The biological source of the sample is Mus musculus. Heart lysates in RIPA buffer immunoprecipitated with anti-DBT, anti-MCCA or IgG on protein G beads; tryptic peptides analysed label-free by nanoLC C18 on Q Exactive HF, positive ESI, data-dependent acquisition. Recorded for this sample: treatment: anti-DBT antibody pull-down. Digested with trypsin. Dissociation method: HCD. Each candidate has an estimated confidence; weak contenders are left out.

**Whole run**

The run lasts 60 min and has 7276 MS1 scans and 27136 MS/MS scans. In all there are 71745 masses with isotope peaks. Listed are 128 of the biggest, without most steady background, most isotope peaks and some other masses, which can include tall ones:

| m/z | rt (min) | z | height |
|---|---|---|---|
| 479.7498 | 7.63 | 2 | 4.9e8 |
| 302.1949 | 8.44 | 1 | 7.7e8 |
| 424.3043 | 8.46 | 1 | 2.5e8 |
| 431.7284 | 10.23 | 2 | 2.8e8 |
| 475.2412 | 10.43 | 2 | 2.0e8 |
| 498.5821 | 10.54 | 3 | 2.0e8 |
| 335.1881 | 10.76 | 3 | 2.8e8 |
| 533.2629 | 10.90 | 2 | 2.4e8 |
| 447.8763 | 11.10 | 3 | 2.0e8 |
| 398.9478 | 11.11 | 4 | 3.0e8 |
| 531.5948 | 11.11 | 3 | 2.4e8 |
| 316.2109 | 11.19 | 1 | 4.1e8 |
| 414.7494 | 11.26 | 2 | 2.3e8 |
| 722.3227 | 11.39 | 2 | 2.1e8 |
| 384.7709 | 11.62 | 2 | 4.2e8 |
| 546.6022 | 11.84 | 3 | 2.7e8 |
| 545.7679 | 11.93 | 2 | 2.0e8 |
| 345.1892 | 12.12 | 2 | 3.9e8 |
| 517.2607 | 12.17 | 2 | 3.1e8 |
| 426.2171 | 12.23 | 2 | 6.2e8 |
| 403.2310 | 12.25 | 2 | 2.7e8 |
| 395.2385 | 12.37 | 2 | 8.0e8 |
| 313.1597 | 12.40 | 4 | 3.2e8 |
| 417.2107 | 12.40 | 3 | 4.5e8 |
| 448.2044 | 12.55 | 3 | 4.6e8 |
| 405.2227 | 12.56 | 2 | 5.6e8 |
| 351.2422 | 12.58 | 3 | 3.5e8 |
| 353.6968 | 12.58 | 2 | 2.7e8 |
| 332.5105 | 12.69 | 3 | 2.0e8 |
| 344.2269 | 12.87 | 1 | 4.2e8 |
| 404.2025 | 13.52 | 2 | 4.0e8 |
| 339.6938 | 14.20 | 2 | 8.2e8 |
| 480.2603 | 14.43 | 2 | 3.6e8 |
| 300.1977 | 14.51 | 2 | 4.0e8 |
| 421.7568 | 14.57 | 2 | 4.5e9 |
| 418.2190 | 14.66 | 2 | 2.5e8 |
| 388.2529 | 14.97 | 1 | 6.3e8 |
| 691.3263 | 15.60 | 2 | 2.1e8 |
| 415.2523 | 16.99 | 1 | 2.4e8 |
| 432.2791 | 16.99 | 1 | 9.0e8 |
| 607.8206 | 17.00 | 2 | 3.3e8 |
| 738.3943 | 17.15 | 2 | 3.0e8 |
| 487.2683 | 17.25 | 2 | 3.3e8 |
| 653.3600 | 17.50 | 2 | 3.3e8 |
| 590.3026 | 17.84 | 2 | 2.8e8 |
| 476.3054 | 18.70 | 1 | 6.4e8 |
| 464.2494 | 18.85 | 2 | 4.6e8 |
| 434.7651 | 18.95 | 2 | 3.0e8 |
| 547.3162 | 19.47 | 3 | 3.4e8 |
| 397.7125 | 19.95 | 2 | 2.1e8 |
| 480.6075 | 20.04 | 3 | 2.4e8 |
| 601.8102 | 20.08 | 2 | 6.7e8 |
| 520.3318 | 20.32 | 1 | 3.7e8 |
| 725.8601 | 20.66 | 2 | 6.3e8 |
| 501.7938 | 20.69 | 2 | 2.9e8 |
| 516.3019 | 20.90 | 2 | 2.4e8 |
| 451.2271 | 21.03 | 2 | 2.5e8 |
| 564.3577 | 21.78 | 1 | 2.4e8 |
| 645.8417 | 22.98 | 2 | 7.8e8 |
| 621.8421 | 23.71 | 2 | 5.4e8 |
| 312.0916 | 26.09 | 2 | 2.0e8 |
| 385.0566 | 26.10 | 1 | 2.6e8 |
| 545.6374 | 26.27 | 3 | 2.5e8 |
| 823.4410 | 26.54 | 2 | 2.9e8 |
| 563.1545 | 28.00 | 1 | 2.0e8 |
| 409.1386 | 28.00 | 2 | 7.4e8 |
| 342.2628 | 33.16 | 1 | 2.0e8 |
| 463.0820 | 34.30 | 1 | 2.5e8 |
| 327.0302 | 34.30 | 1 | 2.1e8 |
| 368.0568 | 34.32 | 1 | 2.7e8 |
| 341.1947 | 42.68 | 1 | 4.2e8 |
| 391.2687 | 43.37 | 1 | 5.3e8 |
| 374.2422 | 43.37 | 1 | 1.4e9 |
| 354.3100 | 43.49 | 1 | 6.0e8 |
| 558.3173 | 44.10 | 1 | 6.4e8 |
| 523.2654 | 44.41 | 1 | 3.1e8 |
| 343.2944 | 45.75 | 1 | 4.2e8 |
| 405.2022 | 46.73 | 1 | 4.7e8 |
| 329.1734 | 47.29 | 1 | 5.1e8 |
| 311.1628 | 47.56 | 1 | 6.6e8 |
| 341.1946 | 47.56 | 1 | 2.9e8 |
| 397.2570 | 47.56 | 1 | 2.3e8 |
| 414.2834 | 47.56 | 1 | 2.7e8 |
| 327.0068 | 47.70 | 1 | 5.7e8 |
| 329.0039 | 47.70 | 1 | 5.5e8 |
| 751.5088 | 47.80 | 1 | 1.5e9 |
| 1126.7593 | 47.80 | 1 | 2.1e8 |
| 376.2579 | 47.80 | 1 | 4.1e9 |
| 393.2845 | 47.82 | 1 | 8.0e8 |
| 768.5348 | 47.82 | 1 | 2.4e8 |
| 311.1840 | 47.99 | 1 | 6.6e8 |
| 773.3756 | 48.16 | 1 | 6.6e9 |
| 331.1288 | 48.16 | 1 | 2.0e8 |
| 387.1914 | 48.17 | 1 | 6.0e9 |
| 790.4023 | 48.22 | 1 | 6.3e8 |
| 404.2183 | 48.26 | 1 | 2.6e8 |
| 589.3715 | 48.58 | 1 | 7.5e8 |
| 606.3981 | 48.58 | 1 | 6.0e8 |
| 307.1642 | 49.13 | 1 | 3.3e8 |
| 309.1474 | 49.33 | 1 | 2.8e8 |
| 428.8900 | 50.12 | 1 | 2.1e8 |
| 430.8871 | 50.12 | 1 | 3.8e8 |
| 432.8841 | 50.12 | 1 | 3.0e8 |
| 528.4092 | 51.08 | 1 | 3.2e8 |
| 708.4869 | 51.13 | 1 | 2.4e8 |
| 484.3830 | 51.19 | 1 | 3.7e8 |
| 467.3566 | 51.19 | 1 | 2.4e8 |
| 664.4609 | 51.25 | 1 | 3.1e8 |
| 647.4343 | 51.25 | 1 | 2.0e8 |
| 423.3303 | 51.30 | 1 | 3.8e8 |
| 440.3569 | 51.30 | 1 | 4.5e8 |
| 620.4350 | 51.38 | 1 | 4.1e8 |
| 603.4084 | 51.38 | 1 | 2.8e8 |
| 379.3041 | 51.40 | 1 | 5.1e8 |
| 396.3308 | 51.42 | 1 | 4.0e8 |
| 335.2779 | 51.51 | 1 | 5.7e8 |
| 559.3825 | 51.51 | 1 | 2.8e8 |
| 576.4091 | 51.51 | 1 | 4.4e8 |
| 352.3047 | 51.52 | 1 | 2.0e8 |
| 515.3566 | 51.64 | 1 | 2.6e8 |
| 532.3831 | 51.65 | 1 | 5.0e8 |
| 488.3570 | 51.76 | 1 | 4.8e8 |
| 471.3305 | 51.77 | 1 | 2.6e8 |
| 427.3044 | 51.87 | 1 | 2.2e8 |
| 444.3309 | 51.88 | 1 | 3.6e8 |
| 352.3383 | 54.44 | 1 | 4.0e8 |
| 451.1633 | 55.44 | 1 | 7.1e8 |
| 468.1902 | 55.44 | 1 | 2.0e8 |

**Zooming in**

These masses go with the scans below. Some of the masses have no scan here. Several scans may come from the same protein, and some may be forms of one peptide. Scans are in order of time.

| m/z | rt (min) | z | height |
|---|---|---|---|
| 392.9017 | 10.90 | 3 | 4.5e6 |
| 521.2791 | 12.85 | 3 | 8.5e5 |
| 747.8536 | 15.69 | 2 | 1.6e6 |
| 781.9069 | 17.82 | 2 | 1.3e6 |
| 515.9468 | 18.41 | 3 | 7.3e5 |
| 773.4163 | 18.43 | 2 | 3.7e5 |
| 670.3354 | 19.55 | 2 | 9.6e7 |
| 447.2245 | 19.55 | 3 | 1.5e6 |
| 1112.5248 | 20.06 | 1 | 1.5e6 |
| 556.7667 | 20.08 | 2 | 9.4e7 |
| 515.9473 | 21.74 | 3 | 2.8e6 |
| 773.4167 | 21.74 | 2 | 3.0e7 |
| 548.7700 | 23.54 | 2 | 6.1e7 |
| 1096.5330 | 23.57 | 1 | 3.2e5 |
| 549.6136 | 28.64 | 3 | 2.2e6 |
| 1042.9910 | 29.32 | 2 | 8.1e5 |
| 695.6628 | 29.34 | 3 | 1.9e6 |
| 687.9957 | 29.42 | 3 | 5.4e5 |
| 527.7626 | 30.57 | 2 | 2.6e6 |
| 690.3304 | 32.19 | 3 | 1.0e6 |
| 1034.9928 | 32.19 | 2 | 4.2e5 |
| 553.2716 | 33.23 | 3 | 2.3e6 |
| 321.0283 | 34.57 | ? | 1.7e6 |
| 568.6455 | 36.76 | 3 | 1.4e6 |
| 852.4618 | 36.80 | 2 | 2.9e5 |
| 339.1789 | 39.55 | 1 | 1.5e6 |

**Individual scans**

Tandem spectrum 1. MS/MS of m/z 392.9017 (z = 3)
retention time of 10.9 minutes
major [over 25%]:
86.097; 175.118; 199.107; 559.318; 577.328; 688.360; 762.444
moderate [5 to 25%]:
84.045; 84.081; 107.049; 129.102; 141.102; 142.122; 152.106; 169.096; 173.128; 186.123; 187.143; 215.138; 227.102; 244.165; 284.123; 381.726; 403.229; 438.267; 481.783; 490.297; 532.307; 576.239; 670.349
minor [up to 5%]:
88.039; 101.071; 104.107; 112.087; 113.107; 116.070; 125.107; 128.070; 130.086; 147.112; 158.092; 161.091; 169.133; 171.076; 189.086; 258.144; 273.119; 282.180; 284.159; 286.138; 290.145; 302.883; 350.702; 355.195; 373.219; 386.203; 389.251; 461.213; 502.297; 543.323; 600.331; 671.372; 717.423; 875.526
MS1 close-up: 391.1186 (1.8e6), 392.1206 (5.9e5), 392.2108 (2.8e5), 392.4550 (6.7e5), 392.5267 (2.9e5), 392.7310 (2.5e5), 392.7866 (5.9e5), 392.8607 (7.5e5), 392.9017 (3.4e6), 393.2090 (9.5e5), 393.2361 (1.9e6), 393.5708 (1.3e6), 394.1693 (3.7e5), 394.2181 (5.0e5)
Proposed sequence: LTSIK[Carbamidomethyl]STTLR (fairly confident, 90%)
From: Sarcoplasmic/endoplasmic reticulum calcium ATPase 2 (Atp2a2, O55143)
Annotated peaks:
  175.12 y1
  389.25 y3
  490.30 y4
  577.33 y5
  762.44 y6
  381.73 y6^2
  875.53 y7
  438.27 y7^2
  481.78 y8^2
  532.31 y9^2
  215.14 b2
  158.09 y1-NH3
  186.12 y3-H2O^2
  559.32 y5-H2O
  284.16 b3-H2O
  187.14 a2
  161.09 int(TS-CO)
  171.08 int(TS-H2O)
  189.09 int(TS)
  86.10 imm. L/I
  112.09 imm. R-NH3

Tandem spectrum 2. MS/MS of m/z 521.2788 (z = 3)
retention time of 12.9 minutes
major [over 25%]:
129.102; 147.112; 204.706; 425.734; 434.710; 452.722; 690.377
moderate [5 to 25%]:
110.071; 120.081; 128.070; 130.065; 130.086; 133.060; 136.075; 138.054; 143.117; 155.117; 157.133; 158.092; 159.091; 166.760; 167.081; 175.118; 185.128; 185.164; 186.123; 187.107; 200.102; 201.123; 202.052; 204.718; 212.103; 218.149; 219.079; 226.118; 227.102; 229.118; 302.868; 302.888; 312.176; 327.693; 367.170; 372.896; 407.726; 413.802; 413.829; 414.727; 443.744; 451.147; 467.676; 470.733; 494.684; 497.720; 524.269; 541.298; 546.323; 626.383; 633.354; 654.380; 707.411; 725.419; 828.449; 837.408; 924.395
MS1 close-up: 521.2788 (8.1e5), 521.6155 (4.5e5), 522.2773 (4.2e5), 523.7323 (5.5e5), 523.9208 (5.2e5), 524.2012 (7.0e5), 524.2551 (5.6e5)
Proposed sequence: [Delta:H(2)C(2)]-KSEIGIAM[Oxidation]GSGTAVAK (leaning, 80%)
From: Sarcoplasmic/endoplasmic reticulum calcium ATPase 2 (Atp2a2, O55143), if the peptide is right
Annotated peaks:
  147.11 y1
  218.15 y2
  546.32 y6
  633.35 y7
  690.38 y8
  837.41 y9
  155.12 b1
  541.30 b5
  654.38 b6
  327.69 b6^2
  725.42 b7
  129.10 y1-H2O
  130.09 y1-NH3
  201.12 y2-NH3
  524.27 b5-NH3
  707.41 b7-H2O
  626.38 a6

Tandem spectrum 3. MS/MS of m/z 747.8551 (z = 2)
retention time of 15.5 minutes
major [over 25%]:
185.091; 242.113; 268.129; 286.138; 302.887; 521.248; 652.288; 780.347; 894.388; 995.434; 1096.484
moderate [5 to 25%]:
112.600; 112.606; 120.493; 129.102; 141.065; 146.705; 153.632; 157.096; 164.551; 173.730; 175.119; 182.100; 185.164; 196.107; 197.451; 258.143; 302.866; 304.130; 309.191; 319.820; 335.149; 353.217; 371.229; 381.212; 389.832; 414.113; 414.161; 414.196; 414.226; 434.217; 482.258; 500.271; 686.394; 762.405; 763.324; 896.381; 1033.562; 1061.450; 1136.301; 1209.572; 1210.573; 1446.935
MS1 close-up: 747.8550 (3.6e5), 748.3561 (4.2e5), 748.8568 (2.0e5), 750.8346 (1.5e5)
Proposed sequence: [Delta:H(2)C(2)]-TGTLTTNQMSVC[Carbamidomethyl]R (fairly confident, 85%)
From: Sarcoplasmic/endoplasmic reticulum calcium ATPase 2 (Atp2a2, O55143) (or a close relative)
Annotated peaks:
  175.12 y1
  335.15 y2
  434.22 y3
  521.25 y4
  652.29 y5
  780.35 y6
  894.39 y7
  995.43 y8
  1096.48 y9
  1209.57 y10
  185.09 b2
  286.14 b3
  500.27 b5
  763.32 y6-NH3
  268.13 b3-H2O
  381.21 b4-H2O
  482.26 b5-H2O
  157.10 a2
  258.14 a3
  1210.57 y10+i

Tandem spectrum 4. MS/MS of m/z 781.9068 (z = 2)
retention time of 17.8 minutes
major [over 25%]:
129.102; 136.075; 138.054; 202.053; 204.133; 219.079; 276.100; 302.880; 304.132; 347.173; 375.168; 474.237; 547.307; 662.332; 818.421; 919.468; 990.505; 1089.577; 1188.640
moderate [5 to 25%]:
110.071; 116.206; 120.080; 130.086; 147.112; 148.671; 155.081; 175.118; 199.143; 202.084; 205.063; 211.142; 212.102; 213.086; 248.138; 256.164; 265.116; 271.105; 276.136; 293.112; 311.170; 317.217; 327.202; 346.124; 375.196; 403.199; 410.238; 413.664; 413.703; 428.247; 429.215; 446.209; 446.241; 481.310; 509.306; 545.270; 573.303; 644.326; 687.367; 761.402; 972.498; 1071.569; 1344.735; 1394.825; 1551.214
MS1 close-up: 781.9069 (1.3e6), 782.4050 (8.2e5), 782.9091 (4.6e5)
Proposed sequence: AM[Oxidation]GVVVATGVN[Deamidated]TEIGK (confident, 99%)
From: Sarcoplasmic/endoplasmic reticulum calcium ATPase 2 (Atp2a2, O55143)
Annotated peaks:
  147.11 y1
  204.13 y2
  317.22 y3
  547.31 y5
  662.33 y6
  761.40 y7
  818.42 y8
  919.47 y9
  990.51 y10
  1089.58 y11
  1188.64 y12
  1344.74 y14
  219.08 b2
  276.10 b3
  375.17 b4
  474.24 b5
  573.30 b6
  129.10 y1-H2O
  130.09 y1-NH3
  428.25 y4-H2O
  644.33 y6-H2O
  972.50 y10-H2O
  1071.57 y11-H2O
  155.08 b2-CH4SO
  212.10 b3-CH4SO
  311.17 b4-CH4SO
  410.24 b5-CH4SO
  509.31 b6-CH4SO
  347.17 a4
  446.24 a5
  199.14 int(VV)
  205.06 int(M[Oxidation]G)
  256.16 int(GVV)
  304.13 int(M[Oxidation]GV)
  346.12 int(N[Deamidated]TE)
  403.20 int(M[Oxidation]GVV)

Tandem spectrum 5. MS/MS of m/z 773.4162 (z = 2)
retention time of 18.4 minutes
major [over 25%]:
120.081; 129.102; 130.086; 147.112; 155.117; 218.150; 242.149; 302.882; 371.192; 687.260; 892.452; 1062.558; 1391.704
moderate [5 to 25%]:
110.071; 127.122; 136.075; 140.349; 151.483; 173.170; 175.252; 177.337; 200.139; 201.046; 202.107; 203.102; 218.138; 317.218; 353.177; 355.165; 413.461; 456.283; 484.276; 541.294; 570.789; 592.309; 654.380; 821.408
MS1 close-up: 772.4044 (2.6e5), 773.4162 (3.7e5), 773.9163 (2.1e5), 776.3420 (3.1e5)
Proposed sequence: [Delta:H(2)C(2)]-KSEIGIAMGSGTAVAK (fairly confident, 90%)
From: Sarcoplasmic/endoplasmic reticulum calcium ATPase 2 (Atp2a2, O55143)
Annotated peaks:
  147.11 y1
  218.15 y2
  317.22 y3
  821.41 y9
  892.45 y10
  1062.56 y12
  1391.70 y15
  155.12 b1
  242.15 b2
  371.19 b3
  484.28 b4
  541.29 b5
  654.38 b6
  129.10 y1-H2O
  130.09 y1-NH3
  200.14 y2-H2O
  353.18 b3-H2O
  570.79 b12-H2O^2
  127.12 a1
  456.28 a4

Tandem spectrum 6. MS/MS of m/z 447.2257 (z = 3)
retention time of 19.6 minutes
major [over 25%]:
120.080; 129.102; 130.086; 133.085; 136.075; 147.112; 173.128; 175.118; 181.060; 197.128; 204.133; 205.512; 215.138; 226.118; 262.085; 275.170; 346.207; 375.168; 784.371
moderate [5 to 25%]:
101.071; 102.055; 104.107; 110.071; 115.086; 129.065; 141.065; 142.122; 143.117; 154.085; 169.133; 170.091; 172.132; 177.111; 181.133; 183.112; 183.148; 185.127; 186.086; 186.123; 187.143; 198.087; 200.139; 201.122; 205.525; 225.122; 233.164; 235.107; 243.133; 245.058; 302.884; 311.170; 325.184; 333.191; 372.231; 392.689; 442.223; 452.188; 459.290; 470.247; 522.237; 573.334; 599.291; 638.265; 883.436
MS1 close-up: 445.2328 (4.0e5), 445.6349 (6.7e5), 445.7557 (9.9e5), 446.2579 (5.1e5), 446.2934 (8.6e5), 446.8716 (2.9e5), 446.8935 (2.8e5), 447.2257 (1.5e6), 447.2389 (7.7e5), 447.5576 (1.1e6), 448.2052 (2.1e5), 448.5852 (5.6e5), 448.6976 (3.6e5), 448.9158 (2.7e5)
Proposed sequence: NM[Oxidation]LFSGTNIAAGK (confident, 99%)
From: Sarcoplasmic/endoplasmic reticulum calcium ATPase 2 (Atp2a2, O55143) (or a close relative)
Annotated peaks:
  147.11 y1
  204.13 y2
  275.17 y3
  346.21 y4
  459.29 y5
  573.33 y6
  262.09 b2
  375.17 b3
  522.24 b4
  129.10 y1-H2O
  130.09 y1-NH3
  186.12 y2-H2O
  198.09 b2-CH4SO
  245.06 b2-NH3
  311.17 b3-CH4SO
  120.08 imm. F
Further peaks fit a co-eluting peptide: ELLTVGQEHWK [z=3] - b2 243.13, y2 333.19, y3 470.25, y4 599.29, y6 784.37, y7 883.44

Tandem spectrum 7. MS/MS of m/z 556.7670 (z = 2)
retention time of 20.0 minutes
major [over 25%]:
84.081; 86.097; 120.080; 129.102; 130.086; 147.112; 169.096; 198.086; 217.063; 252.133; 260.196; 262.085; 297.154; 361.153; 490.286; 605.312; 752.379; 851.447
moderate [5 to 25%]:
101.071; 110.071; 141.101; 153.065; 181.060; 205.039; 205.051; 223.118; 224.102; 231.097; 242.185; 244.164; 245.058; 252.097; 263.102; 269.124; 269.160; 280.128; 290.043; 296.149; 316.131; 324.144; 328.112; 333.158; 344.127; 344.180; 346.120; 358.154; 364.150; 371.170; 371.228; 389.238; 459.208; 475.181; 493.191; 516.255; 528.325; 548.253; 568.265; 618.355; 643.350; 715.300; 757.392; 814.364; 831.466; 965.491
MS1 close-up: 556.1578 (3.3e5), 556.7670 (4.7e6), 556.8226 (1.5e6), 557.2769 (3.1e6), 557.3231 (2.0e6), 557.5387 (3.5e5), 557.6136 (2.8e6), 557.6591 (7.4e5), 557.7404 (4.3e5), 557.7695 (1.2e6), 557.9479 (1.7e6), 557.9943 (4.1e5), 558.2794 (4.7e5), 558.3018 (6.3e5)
Proposed sequence: M[Oxidation]NVFDTELK (confident, 99%)
From: Sarcoplasmic/endoplasmic reticulum calcium ATPase 2 (Atp2a2, O55143)
Annotated peaks:
  147.11 y1
  260.20 y2
  389.24 y3
  490.29 y4
  605.31 y5
  752.38 y6
  851.45 y7
  965.49 y8
  262.09 b2
  361.15 b3
  129.10 y1-H2O
  130.09 y1-NH3
  242.19 y2-H2O
  371.23 y3-H2O
  198.09 b2-CH4SO
  245.06 b2-NH3
  297.15 b3-CH4SO
  344.13 b3-NH3
  333.16 a3
  548.25 precursor-NH3^2
  231.10 int(TE)
  263.10 int(FD)
  328.11 int(DTE-H2O)
  344.18 int(TEL)
  346.12 int(DTE)
  364.15 int(FDT)
  459.21 int(DTEL)
  493.19 int(FDTE)
  84.08 imm. K-NH3
  86.10 imm. L/I
  120.08 imm. F
Further peaks fit a co-eluting peptide: HWPFM[Oxidation]VVNDAGRPK [z=3] - y2 244.16, b2 324.14, y5 528.33, b4 568.27, y6 643.35, b5 715.30, y7 757.39, b6 814.36

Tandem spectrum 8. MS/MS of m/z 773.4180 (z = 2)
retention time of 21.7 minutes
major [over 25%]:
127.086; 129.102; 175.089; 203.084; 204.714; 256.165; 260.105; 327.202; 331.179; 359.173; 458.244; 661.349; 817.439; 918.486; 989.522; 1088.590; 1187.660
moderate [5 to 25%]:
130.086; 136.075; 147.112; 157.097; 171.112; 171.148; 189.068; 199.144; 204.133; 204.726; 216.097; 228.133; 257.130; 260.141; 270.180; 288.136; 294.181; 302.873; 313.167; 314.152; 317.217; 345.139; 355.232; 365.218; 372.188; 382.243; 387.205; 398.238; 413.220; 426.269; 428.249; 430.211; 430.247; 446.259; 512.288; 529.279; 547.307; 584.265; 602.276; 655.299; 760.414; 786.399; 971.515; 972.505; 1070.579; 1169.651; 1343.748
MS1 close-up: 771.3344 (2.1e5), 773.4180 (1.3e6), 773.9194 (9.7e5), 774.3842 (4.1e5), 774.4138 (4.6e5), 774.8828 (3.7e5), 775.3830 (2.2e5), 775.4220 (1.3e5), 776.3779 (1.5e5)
Against scan 4, the neutral mass is about 16.98 Da lighter. Shared peaks include scan 4's y1, y2, y3 and y5.
Proposed sequence: AMGVVVATGVNTEIGK (confident, 99%)
From: Sarcoplasmic/endoplasmic reticulum calcium ATPase 2 (Atp2a2, O55143)
Annotated peaks:
  147.11 y1
  204.13 y2
  317.22 y3
  446.26 y4
  547.31 y5
  661.35 y6
  760.41 y7
  817.44 y8
  918.49 y9
  989.52 y10
  1088.59 y11
  1187.66 y12
  1343.75 y14
  203.08 b2
  260.11 b3
  359.17 b4
  458.24 b5
  129.10 y1-H2O
  130.09 y1-NH3
  428.25 y4-H2O
  971.52 y10-H2O
  1070.58 y11-H2O
  1169.65 y12-H2O
  175.09 a2
  331.18 a4
  430.25 a5
  157.10 int(GV)
  171.11 int(VA)
  171.15 int(VV-CO)
  189.07 int(MG)
  199.14 int(VV)
  216.10 int(NT)
  256.17 int(GVV)
  270.18 int(VVA)
  288.14 int(MGV)
  345.14 int(NTE)
  355.23 int(GVVV)
  372.19 int(TGVN)
  387.21 int(MGVV)

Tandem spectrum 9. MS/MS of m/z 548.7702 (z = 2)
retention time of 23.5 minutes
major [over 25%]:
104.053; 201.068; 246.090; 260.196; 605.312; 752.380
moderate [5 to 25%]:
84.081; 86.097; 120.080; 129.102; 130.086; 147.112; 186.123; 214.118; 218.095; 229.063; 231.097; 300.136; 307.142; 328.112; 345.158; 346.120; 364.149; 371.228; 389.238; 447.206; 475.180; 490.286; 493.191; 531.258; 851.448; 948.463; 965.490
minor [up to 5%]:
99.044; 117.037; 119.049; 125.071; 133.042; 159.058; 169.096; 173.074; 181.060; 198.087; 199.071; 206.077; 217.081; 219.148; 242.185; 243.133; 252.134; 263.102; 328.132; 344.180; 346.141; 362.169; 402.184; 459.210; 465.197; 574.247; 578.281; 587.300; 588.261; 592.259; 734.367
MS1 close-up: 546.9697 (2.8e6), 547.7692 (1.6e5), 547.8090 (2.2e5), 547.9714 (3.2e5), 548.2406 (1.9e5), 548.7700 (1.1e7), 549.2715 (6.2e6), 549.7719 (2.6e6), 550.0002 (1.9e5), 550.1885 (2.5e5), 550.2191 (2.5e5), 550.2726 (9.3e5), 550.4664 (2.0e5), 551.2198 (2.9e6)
Compared with scan 7, the neutral mass is about 15.99 Da lighter. Recurring here: that scan's y1, y2, y3, y4, y5, y6, y7 and y8. Shifted by that mass: scan 7's b2 to 246.09, b3 to 345.16.
Proposed sequence: MNVFDTELK (confident, 99%)
From: Sarcoplasmic/endoplasmic reticulum calcium ATPase 2 (Atp2a2, O55143)
Annotated peaks:
  147.11 y1
  260.20 y2
  389.24 y3
  490.29 y4
  605.31 y5
  752.38 y6
  851.45 y7
  965.49 y8
  246.09 b2
  345.16 b3
  129.10 y1-H2O
  130.09 y1-NH3
  242.19 y2-H2O
  371.23 y3-H2O
  587.30 y5-H2O
  734.37 y6-H2O
  948.46 y8-NH3
  229.06 b2-NH3
  328.13 b3-NH3
  218.10 a2
  186.12 int(NV-CO)
  199.07 int(DT-H2O)
  214.12 int(NV)
  217.08 int(DT)
  231.10 int(TE)
  243.13 int(EL)
  263.10 int(FD)
  328.11 int(DTE-H2O)
  344.18 int(TEL)
  346.12 int(DTE)
  346.14 int(FDT-H2O)
  362.17 int(VFD)
  364.15 int(FDT)
  459.21 int(DTEL)
  493.19 int(FDTE)
  84.08 imm. K-NH3
  86.10 imm. L/I
  104.05 imm. M
  120.08 imm. F

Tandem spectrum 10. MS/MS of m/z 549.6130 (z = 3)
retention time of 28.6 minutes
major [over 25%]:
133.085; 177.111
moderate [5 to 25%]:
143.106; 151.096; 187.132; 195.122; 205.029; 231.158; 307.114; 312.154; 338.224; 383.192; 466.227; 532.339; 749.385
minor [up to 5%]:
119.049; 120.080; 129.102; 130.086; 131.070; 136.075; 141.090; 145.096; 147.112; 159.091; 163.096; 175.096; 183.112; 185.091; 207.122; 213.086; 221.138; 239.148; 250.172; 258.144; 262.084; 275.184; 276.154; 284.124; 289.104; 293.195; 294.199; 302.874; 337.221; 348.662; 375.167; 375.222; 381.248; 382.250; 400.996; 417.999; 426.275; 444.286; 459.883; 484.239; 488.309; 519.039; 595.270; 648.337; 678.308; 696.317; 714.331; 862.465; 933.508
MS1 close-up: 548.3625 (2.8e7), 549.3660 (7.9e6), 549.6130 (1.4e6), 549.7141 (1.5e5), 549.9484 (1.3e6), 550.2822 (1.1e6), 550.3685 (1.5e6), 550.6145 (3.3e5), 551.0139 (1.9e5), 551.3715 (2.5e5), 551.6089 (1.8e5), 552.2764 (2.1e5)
Proposed sequence: [Delta:H(2)C(2)]-VGEATETALTC[Carbamidomethyl]LVEK (tentative, 40%)
From: Sarcoplasmic/endoplasmic reticulum calcium ATPase 2 (Atp2a2, O55143) (or a close relative), if the peptide is right
Annotated peaks:
  147.11 y1
  276.15 y2
  375.22 y3
  488.31 y4
  648.34 y5
  749.39 y6
  862.47 y7
  933.51 y8
  183.11 b2
  312.15 b3
  383.19 b4
  484.24 b5
  714.33 b7
  129.10 y1-H2O
  130.09 y1-NH3
  258.14 y2-H2O
  466.23 b5-H2O
  595.27 b6-H2O
  696.32 b7-H2O

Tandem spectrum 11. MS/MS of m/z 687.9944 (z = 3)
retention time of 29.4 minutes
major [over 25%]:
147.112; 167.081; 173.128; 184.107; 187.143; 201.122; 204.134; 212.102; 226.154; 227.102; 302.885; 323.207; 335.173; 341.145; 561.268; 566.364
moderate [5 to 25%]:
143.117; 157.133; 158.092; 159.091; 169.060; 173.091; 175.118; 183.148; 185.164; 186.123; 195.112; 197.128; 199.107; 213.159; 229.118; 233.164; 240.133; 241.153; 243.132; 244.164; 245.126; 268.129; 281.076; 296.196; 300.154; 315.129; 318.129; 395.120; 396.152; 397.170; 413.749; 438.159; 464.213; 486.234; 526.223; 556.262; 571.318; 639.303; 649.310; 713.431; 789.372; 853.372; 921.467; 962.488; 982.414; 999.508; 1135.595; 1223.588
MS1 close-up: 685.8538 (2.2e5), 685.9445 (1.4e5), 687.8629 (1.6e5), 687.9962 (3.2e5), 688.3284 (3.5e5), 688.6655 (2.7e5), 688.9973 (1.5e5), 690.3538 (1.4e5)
Proposed sequence: [Delta:H(2)C(2)]-NAENAIEALKEYEPEMGK (fairly confident, 85%)
From: Sarcoplasmic/endoplasmic reticulum calcium ATPase 2 (Atp2a2, O55143) (or a close relative)
Annotated peaks:
  147.11 y1
  204.13 y2
  335.17 y3
  464.21 y4
  561.27 y5
  853.37 y7
  982.41 y8
  1223.59 y10
  212.10 b2
  341.15 b3
  526.22 b5
  639.30 b6
  186.12 y2-H2O
  438.16 b4-NH3
  184.11 a2
  315.13 int(AEN)

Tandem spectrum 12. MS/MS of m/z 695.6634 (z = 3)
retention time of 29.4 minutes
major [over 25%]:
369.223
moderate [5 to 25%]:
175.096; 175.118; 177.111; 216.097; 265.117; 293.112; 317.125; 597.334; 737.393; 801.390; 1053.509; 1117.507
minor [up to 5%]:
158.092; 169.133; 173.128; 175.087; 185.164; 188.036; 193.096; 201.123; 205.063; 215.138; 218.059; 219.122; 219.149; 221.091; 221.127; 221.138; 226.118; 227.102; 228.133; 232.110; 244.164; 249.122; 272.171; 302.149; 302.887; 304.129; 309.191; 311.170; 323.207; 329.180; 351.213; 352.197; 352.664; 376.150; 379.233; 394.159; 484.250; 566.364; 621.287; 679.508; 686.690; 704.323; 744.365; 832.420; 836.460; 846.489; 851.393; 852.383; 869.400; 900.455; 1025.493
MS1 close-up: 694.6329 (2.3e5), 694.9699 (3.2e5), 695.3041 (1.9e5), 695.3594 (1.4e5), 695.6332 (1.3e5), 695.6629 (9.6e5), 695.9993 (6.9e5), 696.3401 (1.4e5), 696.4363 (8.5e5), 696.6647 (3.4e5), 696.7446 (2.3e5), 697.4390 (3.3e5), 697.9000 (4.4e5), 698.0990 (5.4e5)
Proposed sequence: YETNLTFVGC[Carbamidomethyl]VGM[Oxidation]LDPPR (confident, 99%)
From: Sarcoplasmic/endoplasmic reticulum calcium ATPase 2 (Atp2a2, O55143)
Annotated peaks:
  175.12 y1
  272.17 y2
  369.22 y3
  484.25 y4
  597.33 y5
  744.37 y6
  801.39 y7
  900.46 y8
  1117.51 y10
  293.11 b2
  394.16 b3
  621.29 b5
  869.40 b7
  1025.49 b9
  158.09 y1-NH3
  351.21 y3-H2O
  352.20 y3-NH3
  737.39 y7-CH4SO
  836.46 y8-CH4SO
  1053.51 y10-CH4SO
  376.15 b3-H2O
  704.32 b6-H2O
  851.39 b7-H2O
  265.12 a2
  205.06 int(GM[Oxidation])
  215.14 int(LT)
  216.10 int(TN)
  218.06 int(GC[Carbamidomethyl])
  221.13 int(TF-CO)
  228.13 int(NL)
  249.12 int(TF)
  304.13 int(VGM[Oxidation])
  311.17 int(TNL-H2O)
  317.13 int(VGC[Carbamidomethyl])
  329.18 int(TNL)

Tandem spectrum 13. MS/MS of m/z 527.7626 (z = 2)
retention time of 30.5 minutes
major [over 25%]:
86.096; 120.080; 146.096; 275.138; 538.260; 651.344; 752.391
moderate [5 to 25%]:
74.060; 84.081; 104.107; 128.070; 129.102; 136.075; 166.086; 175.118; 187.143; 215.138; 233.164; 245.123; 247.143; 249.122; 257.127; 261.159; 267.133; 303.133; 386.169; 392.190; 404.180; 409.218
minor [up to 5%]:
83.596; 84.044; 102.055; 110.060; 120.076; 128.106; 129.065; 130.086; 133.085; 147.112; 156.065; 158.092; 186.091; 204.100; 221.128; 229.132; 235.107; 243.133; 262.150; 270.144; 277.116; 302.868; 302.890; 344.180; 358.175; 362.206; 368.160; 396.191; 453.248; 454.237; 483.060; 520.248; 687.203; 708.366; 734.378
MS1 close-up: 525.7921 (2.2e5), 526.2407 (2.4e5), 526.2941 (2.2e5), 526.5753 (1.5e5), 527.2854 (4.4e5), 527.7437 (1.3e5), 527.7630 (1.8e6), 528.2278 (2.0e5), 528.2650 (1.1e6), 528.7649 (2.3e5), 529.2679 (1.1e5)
Proposed sequence: [Delta:H(2)C(2)]-EFTLEFSR (fairly confident, 90%)
From: Sarcoplasmic/endoplasmic reticulum calcium ATPase 2 (Atp2a2, O55143) (or a close relative)
Annotated peaks:
  175.12 y1
  262.15 y2
  409.22 y3
  538.26 y4
  651.34 y5
  752.39 y6
  156.07 b1
  303.13 b2
  404.18 b3
  158.09 y1-NH3
  245.12 y2-NH3
  392.19 y3-NH3
  520.25 y4-H2O
  734.38 y6-H2O
  386.17 b3-H2O
  128.07 a1
  275.14 a2
  187.14 int(TL-CO)
  215.14 int(TL)
  221.13 int(FT-CO)
  235.11 int(FS)
  243.13 int(LE)
  249.12 int(FT)
  277.12 int(EF)
  344.18 int(TLE)
  362.21 int(FTL)
  74.06 imm. T
  84.04 imm. E-H2O
  86.10 imm. L/I
  102.06 imm. E
  120.08 imm. F

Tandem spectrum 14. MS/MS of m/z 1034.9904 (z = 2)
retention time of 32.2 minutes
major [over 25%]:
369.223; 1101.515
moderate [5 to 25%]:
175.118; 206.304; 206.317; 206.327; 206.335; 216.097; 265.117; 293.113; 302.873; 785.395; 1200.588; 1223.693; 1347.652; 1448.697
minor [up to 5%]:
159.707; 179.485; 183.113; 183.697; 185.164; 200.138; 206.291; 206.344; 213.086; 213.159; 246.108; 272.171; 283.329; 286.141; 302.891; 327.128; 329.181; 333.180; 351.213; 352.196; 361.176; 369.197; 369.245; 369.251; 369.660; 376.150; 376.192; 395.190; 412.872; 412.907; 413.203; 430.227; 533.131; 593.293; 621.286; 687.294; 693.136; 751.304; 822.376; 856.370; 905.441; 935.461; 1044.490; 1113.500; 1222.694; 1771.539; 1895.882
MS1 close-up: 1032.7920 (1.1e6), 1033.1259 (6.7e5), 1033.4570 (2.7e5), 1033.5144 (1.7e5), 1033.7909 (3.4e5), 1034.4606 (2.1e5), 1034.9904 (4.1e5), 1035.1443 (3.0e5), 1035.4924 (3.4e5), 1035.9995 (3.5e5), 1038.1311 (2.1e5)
Against scan 12, the neutral mass is about 16.00 Da lighter. Shared peaks include that scan's b2, b5, y1, y2 and y3. Moved by the same mass: scan 12's y7 to 785.40, y10 to 1101.52.
Proposed sequence: YETNLTFVGC[Carbamidomethyl]VGMLDPPR (confident, 99%)
From: Sarcoplasmic/endoplasmic reticulum calcium ATPase 2 (Atp2a2, O55143)
Annotated peaks:
  175.12 y1
  272.17 y2
  369.22 y3
  785.40 y7
  1044.49 y9
  1101.52 y10
  1200.59 y11
  1347.65 y12
  1448.70 y13
  293.11 b2
  621.29 b5
  351.21 y3-H2O
  352.20 y3-NH3
  376.15 b3-H2O
  265.12 a2
  593.29 a5
  213.09 int(DP)
  216.10 int(TN)
  329.18 int(TNL)
  430.23 int(TNLT)

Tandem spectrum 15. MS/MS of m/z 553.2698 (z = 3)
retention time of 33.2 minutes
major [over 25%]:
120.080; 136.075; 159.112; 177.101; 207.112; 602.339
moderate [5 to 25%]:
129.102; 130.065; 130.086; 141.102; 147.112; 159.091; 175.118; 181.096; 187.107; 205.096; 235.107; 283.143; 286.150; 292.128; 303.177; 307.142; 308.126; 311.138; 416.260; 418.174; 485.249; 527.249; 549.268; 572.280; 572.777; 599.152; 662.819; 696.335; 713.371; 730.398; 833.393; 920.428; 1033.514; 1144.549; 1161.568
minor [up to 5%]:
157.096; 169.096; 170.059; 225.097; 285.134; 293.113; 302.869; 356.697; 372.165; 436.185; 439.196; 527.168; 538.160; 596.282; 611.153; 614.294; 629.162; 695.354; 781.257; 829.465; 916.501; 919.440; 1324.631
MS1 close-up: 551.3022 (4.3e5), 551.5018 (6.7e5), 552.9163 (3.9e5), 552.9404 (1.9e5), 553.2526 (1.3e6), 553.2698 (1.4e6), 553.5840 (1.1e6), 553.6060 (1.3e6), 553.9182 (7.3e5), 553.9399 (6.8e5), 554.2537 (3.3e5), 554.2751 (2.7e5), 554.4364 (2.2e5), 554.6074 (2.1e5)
Proposed sequence: VSFYQLSHFLQ[Deamidated]C[Carbamidomethyl]K (confident, 99%)
From: Sarcoplasmic/endoplasmic reticulum calcium ATPase 2 (Atp2a2, O55143)
Annotated peaks:
  147.11 y1
  307.14 y2
  436.19 y3
  549.27 y4
  696.34 y5
  833.39 y6
  920.43 y7
  1033.51 y8
  1161.57 y9
  1324.63 y10
  662.82 y10^2
  187.11 b2
  129.10 y1-H2O
  130.09 y1-NH3
  418.17 y3-H2O
  1144.55 y9-NH3
  572.28 y9-H2O^2
  572.78 y9-NH3^2
  169.10 b2-H2O
  159.11 a2
  207.11 int(SF-CO)
  225.10 int(SH)
  235.11 int(SF)
  283.14 int(FY-CO)
  285.13 int(HF)
  292.13 int(YQ)
  311.14 int(FY)
  372.17 int(SHF)
  439.20 int(FYQ)
  485.25 int(LSHF)
  120.08 imm. F
  136.08 imm. Y

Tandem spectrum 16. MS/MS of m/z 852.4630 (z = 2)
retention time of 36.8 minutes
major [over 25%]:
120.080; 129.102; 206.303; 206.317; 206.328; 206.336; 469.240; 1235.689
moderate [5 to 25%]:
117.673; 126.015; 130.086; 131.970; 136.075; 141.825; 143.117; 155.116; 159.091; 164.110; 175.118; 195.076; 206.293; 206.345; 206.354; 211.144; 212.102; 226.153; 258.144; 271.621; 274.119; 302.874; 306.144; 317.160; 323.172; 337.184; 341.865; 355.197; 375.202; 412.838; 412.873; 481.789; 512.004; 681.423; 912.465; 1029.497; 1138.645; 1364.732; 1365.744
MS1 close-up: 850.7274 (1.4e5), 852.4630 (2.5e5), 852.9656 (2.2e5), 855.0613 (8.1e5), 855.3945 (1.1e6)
Proposed sequence: NPKEPLISGWLFFR (confident, 99%)
From: Sarcoplasmic/endoplasmic reticulum calcium ATPase 2 (Atp2a2, O55143)
Annotated peaks:
  175.12 y1
  912.47 y7
  1138.65 y9
  1364.73 y11
  212.10 b2
  469.24 b4
  1235.69 b11
  195.08 b2-NH3
  323.17 b3-NH3
  258.14 int(ISG)
  337.18 int(PKE-H2O)
  355.20 int(PKE)
  120.08 imm. F
  159.09 imm. W
  1365.74 y11+i

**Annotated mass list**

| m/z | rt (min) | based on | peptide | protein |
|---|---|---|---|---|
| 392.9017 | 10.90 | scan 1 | LTSIK[Carbamidomethyl]STTLR | Atp2a2 |
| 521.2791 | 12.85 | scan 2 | [Delta:H(2)C(2)]-KSEIGIAM[Oxidation]GSGTAVAK (uncertain) | Atp2a2, if the peptide is right |
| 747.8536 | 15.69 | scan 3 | [Delta:H(2)C(2)]-TGTLTTNQMSVC[Carbamidomethyl]R | Atp2a2 (or a close relative) |
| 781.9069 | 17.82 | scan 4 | AM[Oxidation]GVVVATGVN[Deamidated]TEIGK | Atp2a2 |
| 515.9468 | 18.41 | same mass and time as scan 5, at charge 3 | [Delta:H(2)C(2)]-KSEIGIAMGSGTAVAK | Atp2a2 |
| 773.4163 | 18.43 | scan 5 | [Delta:H(2)C(2)]-KSEIGIAMGSGTAVAK | Atp2a2 |
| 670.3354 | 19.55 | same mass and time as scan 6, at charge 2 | NM[Oxidation]LFSGTNIAAGK | Atp2a2 (or a close relative) |
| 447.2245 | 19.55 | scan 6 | NM[Oxidation]LFSGTNIAAGK | Atp2a2 (or a close relative) |
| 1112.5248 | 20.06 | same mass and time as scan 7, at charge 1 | M[Oxidation]NVFDTELK | Atp2a2 |
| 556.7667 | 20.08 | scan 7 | M[Oxidation]NVFDTELK | Atp2a2 |
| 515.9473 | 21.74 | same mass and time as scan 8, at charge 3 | AMGVVVATGVNTEIGK | Atp2a2 |
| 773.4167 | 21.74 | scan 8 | AMGVVVATGVNTEIGK | Atp2a2 |
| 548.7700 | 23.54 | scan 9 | MNVFDTELK | Atp2a2 |
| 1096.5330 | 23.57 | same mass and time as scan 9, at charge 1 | MNVFDTELK | Atp2a2 |
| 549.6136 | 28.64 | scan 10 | [Delta:H(2)C(2)]-VGEATETALTC[Carbamidomethyl]LVEK (only a guess) | Atp2a2 (or a close relative), if the peptide is right |
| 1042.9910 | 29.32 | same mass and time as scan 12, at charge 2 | YETNLTFVGC[Carbamidomethyl]VGM[Oxidation]LDPPR | Atp2a2 |
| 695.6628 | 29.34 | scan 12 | YETNLTFVGC[Carbamidomethyl]VGM[Oxidation]LDPPR | Atp2a2 |
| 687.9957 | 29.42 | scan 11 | [Delta:H(2)C(2)]-NAENAIEALKEYEPEMGK | Atp2a2 (or a close relative) |
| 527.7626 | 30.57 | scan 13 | [Delta:H(2)C(2)]-EFTLEFSR | Atp2a2 (or a close relative) |
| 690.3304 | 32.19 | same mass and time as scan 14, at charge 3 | YETNLTFVGC[Carbamidomethyl]VGMLDPPR | Atp2a2 |
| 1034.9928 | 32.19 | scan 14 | YETNLTFVGC[Carbamidomethyl]VGMLDPPR | Atp2a2 |
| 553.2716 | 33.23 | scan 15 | VSFYQLSHFLQ[Deamidated]C[Carbamidomethyl]K | Atp2a2 |
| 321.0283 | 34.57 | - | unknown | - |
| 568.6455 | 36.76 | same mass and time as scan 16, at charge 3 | NPKEPLISGWLFFR | Atp2a2 |
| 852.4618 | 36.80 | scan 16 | NPKEPLISGWLFFR | Atp2a2 |
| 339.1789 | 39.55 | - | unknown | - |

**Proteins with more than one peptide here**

- Scans 1, 3, 4, 5, 6, 7, 8, 9, 11, 12, 13, 14, 15 and 16: 11 peptides of Sarcoplasmic/endoplasmic reticulum calcium ATPase 2 (Atp2a2, O55143). These scans cover residues 111-128, 165-174, 206-234, 353-365, 452-460, 482-489, 586-603, 712-727, 822-835 and 864-876 of its 1044 residues. 4 of the peptides could also come from a close relative. Scans 2 and 10 may belong here too.